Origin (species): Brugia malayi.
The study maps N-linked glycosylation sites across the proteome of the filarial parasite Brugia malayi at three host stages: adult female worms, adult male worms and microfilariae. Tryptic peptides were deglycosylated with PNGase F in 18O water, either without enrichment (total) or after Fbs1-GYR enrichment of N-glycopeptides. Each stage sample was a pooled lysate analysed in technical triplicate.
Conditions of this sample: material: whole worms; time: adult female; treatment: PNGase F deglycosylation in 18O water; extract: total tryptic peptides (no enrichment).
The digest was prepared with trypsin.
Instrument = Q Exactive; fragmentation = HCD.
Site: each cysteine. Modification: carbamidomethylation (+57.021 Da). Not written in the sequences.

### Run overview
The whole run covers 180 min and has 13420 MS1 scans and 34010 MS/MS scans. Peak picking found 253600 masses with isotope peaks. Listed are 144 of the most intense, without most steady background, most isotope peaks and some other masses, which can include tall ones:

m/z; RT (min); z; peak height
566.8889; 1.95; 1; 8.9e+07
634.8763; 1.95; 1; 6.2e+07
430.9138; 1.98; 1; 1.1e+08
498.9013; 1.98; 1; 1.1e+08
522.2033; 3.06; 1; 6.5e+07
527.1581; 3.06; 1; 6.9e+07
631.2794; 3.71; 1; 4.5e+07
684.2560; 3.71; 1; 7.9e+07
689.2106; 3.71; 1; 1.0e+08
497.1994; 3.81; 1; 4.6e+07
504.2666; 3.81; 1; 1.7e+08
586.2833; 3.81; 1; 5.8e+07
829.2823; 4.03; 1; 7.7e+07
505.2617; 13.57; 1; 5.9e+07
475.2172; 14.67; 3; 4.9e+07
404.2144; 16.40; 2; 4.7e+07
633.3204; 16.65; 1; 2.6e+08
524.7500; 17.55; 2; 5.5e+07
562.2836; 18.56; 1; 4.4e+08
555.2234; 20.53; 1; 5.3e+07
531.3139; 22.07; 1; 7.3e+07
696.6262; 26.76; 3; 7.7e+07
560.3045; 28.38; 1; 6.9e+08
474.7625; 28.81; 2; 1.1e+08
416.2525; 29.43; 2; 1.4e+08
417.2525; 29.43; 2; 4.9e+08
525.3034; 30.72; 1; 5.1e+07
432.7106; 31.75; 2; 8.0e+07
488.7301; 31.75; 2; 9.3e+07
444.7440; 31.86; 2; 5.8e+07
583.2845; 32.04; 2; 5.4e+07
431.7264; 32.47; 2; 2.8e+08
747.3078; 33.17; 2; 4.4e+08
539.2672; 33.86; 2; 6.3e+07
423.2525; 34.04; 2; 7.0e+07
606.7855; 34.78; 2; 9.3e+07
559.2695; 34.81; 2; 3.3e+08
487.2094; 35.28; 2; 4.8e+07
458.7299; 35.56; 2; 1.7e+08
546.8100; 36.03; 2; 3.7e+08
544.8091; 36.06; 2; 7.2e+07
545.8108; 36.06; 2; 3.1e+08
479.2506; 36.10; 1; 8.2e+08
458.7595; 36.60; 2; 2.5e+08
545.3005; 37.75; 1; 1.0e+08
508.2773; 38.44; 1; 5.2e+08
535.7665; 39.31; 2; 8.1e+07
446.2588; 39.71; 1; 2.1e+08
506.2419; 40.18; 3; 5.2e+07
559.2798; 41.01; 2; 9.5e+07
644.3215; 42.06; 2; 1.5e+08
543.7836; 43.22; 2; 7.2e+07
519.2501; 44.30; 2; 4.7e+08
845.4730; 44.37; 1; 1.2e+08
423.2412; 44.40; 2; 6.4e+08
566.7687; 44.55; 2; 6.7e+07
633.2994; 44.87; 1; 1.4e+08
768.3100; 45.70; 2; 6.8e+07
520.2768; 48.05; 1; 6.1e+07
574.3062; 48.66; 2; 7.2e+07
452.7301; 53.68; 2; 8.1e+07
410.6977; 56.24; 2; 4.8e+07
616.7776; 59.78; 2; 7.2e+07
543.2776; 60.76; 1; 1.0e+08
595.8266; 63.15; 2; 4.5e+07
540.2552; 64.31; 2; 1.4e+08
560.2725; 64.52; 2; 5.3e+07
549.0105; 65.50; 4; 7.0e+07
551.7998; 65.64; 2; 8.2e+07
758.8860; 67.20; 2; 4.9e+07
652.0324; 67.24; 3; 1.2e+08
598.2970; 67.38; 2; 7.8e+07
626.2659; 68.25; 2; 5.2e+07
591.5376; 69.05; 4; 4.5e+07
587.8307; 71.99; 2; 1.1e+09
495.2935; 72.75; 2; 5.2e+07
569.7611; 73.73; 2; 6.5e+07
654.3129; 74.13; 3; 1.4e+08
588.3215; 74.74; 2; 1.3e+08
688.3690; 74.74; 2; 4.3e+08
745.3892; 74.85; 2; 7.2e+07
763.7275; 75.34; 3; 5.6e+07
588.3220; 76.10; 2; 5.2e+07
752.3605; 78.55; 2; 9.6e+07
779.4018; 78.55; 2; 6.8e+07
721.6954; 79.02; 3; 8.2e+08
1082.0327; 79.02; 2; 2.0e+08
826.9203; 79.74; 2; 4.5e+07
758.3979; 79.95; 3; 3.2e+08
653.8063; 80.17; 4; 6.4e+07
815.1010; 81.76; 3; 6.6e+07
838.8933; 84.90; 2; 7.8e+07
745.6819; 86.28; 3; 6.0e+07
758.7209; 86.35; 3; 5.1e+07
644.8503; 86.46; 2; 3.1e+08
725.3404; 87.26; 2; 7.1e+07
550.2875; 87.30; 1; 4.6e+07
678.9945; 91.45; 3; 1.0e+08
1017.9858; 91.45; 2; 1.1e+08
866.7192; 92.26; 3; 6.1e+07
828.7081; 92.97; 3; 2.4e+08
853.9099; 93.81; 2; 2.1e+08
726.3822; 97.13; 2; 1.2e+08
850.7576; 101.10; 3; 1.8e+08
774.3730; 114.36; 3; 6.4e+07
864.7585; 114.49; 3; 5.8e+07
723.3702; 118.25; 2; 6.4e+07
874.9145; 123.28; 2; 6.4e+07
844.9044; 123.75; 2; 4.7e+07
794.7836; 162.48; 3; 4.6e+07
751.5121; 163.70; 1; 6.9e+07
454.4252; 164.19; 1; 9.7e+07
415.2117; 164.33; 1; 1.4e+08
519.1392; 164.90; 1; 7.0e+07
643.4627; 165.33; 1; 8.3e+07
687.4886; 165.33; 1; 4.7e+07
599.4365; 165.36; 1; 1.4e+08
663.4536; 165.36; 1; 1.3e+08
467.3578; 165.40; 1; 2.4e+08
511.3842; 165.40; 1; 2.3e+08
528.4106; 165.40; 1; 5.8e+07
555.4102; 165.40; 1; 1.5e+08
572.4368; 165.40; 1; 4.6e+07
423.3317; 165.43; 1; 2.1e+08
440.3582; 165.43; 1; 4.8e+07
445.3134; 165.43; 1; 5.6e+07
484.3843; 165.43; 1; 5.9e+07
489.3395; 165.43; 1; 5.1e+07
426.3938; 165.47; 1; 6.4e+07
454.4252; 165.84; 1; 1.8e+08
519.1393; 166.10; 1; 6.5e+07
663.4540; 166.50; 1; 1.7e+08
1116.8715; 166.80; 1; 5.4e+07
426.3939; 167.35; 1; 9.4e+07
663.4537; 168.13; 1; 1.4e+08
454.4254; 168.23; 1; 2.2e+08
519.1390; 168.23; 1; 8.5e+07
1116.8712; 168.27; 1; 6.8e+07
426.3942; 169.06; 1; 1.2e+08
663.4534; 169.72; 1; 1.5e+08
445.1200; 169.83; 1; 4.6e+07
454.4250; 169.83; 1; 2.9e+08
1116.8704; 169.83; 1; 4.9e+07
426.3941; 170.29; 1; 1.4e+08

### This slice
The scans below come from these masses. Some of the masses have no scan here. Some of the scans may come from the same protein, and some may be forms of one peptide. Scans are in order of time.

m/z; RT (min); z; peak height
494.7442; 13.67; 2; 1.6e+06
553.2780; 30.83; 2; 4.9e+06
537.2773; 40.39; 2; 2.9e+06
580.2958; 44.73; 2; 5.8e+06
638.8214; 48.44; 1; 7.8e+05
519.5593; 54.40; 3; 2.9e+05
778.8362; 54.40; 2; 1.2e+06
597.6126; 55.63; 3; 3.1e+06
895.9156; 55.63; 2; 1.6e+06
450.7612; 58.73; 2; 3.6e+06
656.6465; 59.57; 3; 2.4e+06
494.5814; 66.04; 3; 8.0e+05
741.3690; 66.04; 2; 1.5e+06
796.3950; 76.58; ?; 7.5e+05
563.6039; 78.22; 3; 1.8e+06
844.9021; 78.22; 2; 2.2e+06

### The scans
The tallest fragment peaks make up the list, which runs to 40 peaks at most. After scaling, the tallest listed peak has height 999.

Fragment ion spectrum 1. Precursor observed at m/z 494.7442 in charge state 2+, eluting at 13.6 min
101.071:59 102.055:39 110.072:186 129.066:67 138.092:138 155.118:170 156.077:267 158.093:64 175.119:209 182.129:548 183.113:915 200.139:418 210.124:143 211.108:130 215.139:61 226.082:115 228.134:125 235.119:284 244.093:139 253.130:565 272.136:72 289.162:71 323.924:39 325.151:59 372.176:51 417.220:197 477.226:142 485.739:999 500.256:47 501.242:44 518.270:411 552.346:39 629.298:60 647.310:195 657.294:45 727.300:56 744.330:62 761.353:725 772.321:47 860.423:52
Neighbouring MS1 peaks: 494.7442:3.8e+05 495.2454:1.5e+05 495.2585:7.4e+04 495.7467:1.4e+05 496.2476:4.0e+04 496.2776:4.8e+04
Ion assignments:
mz,ion
175.119,y1
289.162,y2
417.220,y3
518.270,y4
647.310,y5
761.353,y6
860.423,y7
228.134,b2
158.093,y1-NH3
272.136,y2-NH3
500.256,y4-H2O
501.242,y4-NH3
629.298,y5-H2O
744.330,y6-NH3
372.176,y6-H2O++
210.124,b2-H2O
211.108,b2-NH3
325.151,b3-NH3
101.071,a1
200.139,a2
485.739,precursor-H2O++
226.082,int NE-H2O
244.093,int NE
102.055,immonium E
Plausible peptides:
- QVNETQNR - near certain
Source protein: BMA-UNC-54 (bma-unc-54.2, A0A0K0JD94)

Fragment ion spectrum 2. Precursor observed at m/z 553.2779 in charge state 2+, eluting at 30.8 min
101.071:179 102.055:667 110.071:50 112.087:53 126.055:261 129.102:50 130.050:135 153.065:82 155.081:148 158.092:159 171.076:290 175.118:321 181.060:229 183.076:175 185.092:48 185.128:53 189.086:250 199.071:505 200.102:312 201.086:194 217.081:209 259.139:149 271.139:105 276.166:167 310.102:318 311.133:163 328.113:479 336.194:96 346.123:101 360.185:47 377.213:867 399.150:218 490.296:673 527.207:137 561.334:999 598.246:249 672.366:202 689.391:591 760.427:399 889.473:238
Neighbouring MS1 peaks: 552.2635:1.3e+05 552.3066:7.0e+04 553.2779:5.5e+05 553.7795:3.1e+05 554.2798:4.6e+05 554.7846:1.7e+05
Ion assignments:
mz,ion
175.118,y1
276.166,y2
377.213,y3
490.296,y4
561.334,y5
689.391,y6
760.427,y7
889.473,y8
217.081,b2
346.123,b3
158.092,y1-NH3
259.139,y2-NH3
360.185,y3-NH3
672.366,y6-NH3
336.194,y6-H2O++
199.071,b2-H2O
328.113,b3-H2O
399.150,b4-H2O
527.207,b5-H2O
598.246,b6-H2O
102.055,a1
189.086,a2
183.076,int EA-H2O
185.128,int AI
200.102,int AQ
201.086,int EA
271.139,int AQA
101.071,immonium Q
112.087,immonium R-NH3
Plausible peptides:
- ESEAQAITTR - near certain
Source protein: BMA-UNC-54 (bma-unc-54.2, A0A0K0JD94)

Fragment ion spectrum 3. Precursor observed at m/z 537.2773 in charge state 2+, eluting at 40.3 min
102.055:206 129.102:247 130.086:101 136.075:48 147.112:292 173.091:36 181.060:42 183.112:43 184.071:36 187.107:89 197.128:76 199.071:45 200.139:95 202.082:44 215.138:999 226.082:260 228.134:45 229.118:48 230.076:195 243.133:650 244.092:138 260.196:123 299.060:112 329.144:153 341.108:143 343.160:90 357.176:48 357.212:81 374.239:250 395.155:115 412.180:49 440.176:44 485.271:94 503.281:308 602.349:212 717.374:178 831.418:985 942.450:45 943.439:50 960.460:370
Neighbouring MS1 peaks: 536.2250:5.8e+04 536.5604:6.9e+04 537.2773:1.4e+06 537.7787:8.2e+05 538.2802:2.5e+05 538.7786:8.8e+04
Ion assignments:
mz,ion
147.112,y1
260.196,y2
374.239,y3
503.281,y4
602.349,y5
717.374,y6
831.418,y7
960.460,y8
243.133,b2
357.176,b3
129.102,y1-H2O
130.086,y1-NH3
357.212,y3-NH3
485.271,y4-H2O
942.450,y8-H2O
943.439,y8-NH3
215.138,a2
200.139,int NL-CO
202.082,int ND-CO
226.082,int EN-H2O
228.134,int NL
229.118,int VE
230.076,int ND
244.092,int EN
329.144,int NDV
343.160,int VEN
102.055,immonium E
Plausible peptides:
- IENDVENLK - near certain
Source protein: BMA-UNC-54 (bma-unc-54.2, A0A0K0JD94)

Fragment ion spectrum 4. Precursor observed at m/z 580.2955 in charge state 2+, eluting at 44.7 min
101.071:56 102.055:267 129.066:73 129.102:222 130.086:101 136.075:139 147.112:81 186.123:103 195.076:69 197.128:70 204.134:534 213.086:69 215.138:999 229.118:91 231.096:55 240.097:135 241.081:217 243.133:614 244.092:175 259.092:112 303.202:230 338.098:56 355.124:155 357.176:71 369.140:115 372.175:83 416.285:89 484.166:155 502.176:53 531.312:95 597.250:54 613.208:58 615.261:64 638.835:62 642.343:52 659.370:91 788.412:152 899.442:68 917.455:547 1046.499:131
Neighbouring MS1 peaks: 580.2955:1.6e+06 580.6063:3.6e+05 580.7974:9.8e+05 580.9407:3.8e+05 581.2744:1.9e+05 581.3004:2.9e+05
Ion assignments:
mz,ion
147.112,y1
204.134,y2
303.202,y3
416.285,y4
531.312,y5
659.370,y6
788.412,y7
917.455,y8
1046.499,y9
243.133,b2
372.175,b3
129.102,y1-H2O
130.086,y1-NH3
186.123,y2-H2O
642.343,y6-NH3
899.442,y8-H2O
215.138,a2
229.118,int DL
231.096,int EE-CO
241.081,int EE-H2O
244.092,int QD
259.092,int EE
357.176,int QDL
502.176,int EEQD
101.071,immonium Q
102.055,immonium E
Plausible peptides:
- LEEEQDLVGK - near certain
Source protein: BMA-UNC-54 (bma-unc-54.2, A0A0K0JD94)

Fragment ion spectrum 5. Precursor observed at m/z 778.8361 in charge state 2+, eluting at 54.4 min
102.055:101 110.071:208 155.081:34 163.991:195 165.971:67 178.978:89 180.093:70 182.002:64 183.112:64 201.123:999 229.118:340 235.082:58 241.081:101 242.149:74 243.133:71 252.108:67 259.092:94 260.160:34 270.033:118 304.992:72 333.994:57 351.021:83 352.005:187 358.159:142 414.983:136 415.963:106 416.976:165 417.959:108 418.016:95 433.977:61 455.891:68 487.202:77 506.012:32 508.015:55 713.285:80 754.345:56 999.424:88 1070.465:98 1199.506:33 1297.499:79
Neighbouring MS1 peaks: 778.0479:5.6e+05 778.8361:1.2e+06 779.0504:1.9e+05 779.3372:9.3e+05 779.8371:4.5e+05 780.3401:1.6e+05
Ion assignments:
mz,ion
260.160,y2
754.345,y6
999.424,y8
1070.465,y9
1199.506,y10
229.118,b2
358.159,b3
487.202,b4
1297.499,b11
713.285,b12++
242.149,y2-H2O
243.133,y2-NH3
201.123,a2
241.081,int EE-H2O
252.108,int NH
259.092,int EE
102.055,immonium E
110.071,immonium H
Plausible peptides:
- DLEEANMNHENQL - near certain
Source protein: BMA-UNC-54 (bma-unc-54.2, A0A0K0JD94)

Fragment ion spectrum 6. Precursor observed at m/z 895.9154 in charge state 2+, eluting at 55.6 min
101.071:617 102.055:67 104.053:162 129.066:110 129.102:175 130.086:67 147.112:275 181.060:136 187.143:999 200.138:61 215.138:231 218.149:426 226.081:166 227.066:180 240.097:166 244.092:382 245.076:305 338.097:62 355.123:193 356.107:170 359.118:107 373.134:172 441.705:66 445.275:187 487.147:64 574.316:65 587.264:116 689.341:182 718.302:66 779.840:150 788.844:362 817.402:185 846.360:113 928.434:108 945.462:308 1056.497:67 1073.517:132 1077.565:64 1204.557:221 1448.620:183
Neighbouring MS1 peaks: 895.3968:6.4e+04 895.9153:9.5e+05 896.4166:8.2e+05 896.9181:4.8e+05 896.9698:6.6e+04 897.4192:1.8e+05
Ion assignments:
mz,ion
147.112,y1
218.149,y2
445.275,y4
574.316,y5
689.341,y6
817.402,y7
945.462,y8
1073.517,y9
1204.557,y10
1448.620,y12
788.844,y13++
215.138,b2
587.264,b5
718.302,b6
846.360,b7
129.102,y1-H2O
130.086,y1-NH3
200.138,y2-H2O
928.434,y8-NH3
1056.497,y9-NH3
779.840,y13-H2O++
187.143,a2
227.066,int DE-H2O
244.092,int QD
245.076,int DE
355.123,int QDE-H2O
359.118,int DEN
373.134,int QDE
101.071,immonium Q
102.055,immonium E
104.053,immonium M
Plausible peptides:
- TLQDEMQQQDENIAK - near certain
Source protein: BMA-UNC-54 (bma-unc-54.2, A0A0K0JD94)

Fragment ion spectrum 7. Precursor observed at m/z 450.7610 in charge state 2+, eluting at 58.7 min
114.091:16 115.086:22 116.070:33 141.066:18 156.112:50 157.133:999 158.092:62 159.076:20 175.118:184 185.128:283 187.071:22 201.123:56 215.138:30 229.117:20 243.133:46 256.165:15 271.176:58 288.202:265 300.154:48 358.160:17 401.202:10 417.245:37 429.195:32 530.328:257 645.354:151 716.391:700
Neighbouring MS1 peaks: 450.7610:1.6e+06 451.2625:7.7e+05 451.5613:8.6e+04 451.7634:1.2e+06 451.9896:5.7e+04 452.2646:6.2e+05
Ion assignments:
mz,ion
175.118,y1
288.202,y2
417.245,y3
530.328,y4
645.354,y5
716.391,y6
185.128,b2
256.165,b3
158.092,y1-NH3
271.176,y2-NH3
157.133,a2
159.076,int AD-CO
187.071,int AD
201.123,int DL-CO
215.138,int LE-CO
229.117,int DL
243.133,int LE
300.154,int IAD
358.160,int DLE
429.195,int ADLE
Plausible peptides:
- AIADLEIR - near certain
Source protein: BMA-UNC-54 (bma-unc-54.2, A0A0K0JD94)

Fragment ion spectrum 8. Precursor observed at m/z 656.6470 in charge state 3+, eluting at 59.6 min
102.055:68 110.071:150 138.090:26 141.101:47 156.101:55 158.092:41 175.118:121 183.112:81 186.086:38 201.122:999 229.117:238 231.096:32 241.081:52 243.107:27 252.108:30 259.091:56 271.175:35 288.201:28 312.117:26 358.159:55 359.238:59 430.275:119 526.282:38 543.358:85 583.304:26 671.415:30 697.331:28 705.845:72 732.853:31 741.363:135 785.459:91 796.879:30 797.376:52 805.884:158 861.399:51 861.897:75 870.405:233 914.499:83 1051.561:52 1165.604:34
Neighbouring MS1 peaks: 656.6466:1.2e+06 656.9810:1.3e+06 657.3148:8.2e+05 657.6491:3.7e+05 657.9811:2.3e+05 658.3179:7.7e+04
Relative to scan 5, this peptide measures about 411.26 Da heavier. Shared peaks include scan 5's b2 and b3. Moved by the same mass: scan 5's y2 to 671.415 (y6 here), y6 to 1165.604 (y10 here).
Ion assignments:
mz,ion
175.118,y1
288.201,y2
359.238,y3
430.275,y4
543.358,y5
671.415,y6
785.459,y7
914.499,y8
1051.561,y9
526.282,y9++
1165.604,y10
583.304,y10++
705.845,y12++
741.363,y13++
805.884,y14++
870.405,y15++
229.117,b2
358.159,b3
158.092,y1-NH3
271.175,y2-NH3
697.331,y12-NH3++
732.853,y13-NH3++
796.879,y14-H2O++
797.376,y14-NH3++
861.399,y15-H2O++
861.897,y15-NH3++
201.122,a2
186.086,int AN
231.096,int EE-CO
241.081,int EE-H2O
243.107,int NQ
252.108,int NH
259.091,int EE
102.055,immonium E
110.071,immonium H
Plausible peptides:
- DLEEANMNHENQLAAIR - near certain
Source protein: BMA-UNC-54 (bma-unc-54.2, A0A0K0JD94)

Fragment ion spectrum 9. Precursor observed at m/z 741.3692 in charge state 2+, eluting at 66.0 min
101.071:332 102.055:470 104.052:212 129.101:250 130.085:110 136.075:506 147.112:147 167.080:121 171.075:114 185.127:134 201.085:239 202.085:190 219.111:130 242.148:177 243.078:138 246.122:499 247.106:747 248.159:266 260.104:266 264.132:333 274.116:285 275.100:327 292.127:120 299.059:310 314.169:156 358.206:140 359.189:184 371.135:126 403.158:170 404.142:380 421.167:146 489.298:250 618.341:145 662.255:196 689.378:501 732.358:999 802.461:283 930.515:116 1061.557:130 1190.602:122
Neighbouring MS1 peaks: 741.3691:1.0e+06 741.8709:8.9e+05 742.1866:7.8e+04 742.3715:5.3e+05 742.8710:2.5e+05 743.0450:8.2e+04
Ion assignments:
mz,ion
147.112,y1
248.159,y2
489.298,y4
618.341,y5
689.378,y6
802.461,y7
930.515,y8
1061.557,y9
1190.602,y10
292.127,b2
421.167,b3
129.101,y1-H2O
130.085,y1-NH3
358.206,y3-H2O
359.189,y3-NH3
274.116,b2-H2O
275.100,b2-NH3
403.158,b3-H2O
404.142,b3-NH3
662.255,b5-H2O
101.071,a1
264.132,a2
732.358,precursor-H2O++
185.127,int IA
201.085,int AE
242.148,int QI
260.104,int MQ
314.169,int IAE
102.055,immonium E
104.052,immonium M
136.075,immonium Y
Plausible peptides:
- QYEMQIAELQTK - near certain
Source protein: BMA-UNC-54 (bma-unc-54.2, A0A0K0JD94)

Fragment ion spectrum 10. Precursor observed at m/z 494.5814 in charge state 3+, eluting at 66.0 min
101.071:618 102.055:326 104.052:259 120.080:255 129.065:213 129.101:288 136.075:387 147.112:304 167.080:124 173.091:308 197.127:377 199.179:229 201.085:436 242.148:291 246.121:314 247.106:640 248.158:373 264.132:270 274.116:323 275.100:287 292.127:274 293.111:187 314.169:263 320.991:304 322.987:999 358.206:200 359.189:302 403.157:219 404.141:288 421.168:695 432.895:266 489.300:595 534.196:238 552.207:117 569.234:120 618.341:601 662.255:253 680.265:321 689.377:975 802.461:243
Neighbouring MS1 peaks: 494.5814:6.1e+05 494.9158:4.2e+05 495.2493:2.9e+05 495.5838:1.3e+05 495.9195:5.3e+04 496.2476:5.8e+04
The same neutral mass as scan 9, in a different charge state and at about the same time. The peaks in common include that scan's b2, b3, y1, y2, y4, y5, y6 and y7.
Ion assignments:
mz,ion
147.112,y1
248.158,y2
489.300,y4
618.341,y5
689.377,y6
802.461,y7
292.127,b2
421.168,b3
552.207,b4
680.265,b5
129.101,y1-H2O
358.206,y3-H2O
359.189,y3-NH3
274.116,b2-H2O
275.100,b2-NH3
403.157,b3-H2O
404.141,b3-NH3
534.196,b4-H2O
662.255,b5-H2O
101.071,a1
264.132,a2
173.091,int AE-CO
201.085,int AE
242.148,int QI
293.111,int YE
314.169,int IAE
102.055,immonium E
104.052,immonium M
136.075,immonium Y
Plausible peptides:
- QYEMQIAELQTK - near certain
Source protein: BMA-UNC-54 (bma-unc-54.2, A0A0K0JD94)

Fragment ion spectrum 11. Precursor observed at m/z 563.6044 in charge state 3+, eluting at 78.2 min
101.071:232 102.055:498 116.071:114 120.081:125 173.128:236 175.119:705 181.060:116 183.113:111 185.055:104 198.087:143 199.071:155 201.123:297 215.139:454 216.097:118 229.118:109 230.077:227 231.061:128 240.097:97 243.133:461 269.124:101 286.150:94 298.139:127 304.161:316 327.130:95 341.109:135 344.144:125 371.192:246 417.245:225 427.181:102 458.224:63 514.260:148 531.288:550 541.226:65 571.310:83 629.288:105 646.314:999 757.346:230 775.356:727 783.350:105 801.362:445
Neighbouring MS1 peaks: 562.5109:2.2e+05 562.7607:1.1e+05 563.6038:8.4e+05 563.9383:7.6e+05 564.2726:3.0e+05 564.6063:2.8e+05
Ion assignments:
mz,ion
175.119,y1
304.161,y2
417.245,y3
531.288,y4
646.314,y5
775.356,y6
243.133,b2
371.192,b3
458.224,b4
571.310,b5
801.362,b7
286.150,y2-H2O
514.260,y4-NH3
629.288,y5-NH3
757.346,y6-H2O
783.350,b7-H2O
215.139,a2
173.128,int SL-CO
183.113,int SL-H2O
198.087,int QS-H2O
201.123,int SL
216.097,int QS
229.118,int LD
230.077,int DN
231.061,int DD
344.144,int LDD
101.071,immonium Q
102.055,immonium E
Plausible peptides:
- LEQSLDDLEDNLER - near certain
Source protein: BMA-UNC-54 (bma-unc-54.2, A0A0K0JD94)

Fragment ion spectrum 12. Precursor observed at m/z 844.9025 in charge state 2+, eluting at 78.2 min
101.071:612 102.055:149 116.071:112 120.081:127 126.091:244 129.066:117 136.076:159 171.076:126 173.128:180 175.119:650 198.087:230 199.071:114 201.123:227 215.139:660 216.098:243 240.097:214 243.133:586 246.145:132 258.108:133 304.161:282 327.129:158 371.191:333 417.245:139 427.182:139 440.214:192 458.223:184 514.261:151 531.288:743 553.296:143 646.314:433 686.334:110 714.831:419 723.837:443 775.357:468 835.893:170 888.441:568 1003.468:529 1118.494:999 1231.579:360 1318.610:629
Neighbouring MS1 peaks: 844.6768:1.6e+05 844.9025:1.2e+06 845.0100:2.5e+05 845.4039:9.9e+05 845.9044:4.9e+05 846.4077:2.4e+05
The same neutral mass as scan 11, at another charge and at about the same time. Shared peaks include that scan's b3, b4, y1, y2, y3, y4, y5 and y6.
Ion assignments:
mz,ion
175.119,y1
304.161,y2
417.245,y3
531.288,y4
646.314,y5
775.357,y6
888.441,y7
1003.468,y8
1118.494,y9
1231.579,y10
1318.610,y11
723.837,y12++
243.133,b2
371.191,b3
458.223,b4
686.334,b6
514.261,y4-NH3
714.831,y12-H2O++
440.214,b4-H2O
553.296,b5-H2O
215.139,a2
835.893,precursor-H2O++
173.128,int SL-CO
198.087,int QS-H2O
201.123,int SL
216.098,int QS
240.097,int EQ-H2O
258.108,int EQ
101.071,immonium Q
102.055,immonium E
Plausible peptides:
- LEQSLDDLEDNLER - near certain
Source protein: BMA-UNC-54 (bma-unc-54.2, A0A0K0JD94)

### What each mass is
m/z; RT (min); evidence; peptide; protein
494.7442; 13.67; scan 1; QVNETQNR; bma-unc-54.2
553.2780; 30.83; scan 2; ESEAQAITTR; bma-unc-54.2
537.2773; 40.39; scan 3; IENDVENLK; bma-unc-54.2
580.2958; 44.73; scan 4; LEEEQDLVGK; bma-unc-54.2
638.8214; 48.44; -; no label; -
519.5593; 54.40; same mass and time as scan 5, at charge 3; DLEEANMNHENQL; bma-unc-54.2
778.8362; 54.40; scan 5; DLEEANMNHENQL; bma-unc-54.2
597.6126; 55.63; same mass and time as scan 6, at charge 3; TLQDEMQQQDENIAK; bma-unc-54.2
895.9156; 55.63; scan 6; TLQDEMQQQDENIAK; bma-unc-54.2
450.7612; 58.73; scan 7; AIADLEIR; bma-unc-54.2
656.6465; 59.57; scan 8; DLEEANMNHENQLAAIR; bma-unc-54.2
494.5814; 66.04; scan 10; QYEMQIAELQTK; bma-unc-54.2
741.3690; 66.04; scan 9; QYEMQIAELQTK; bma-unc-54.2
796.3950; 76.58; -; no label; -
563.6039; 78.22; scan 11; LEQSLDDLEDNLER; bma-unc-54.2
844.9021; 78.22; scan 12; LEQSLDDLEDNLER; bma-unc-54.2

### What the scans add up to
- Scans 1, 2, 3, 4, 5, 6, 7, 8, 9, 10, 11 and 12: 10 peptides of BMA-UNC-54 (bma-unc-54.2, A0A0K0JD94). These scans cover residues 950-958, 960-967, 984-998, 1034-1047, 1091-1110, 1114-1121, 1184-1200 and 1258-1269 of its 1957 residues.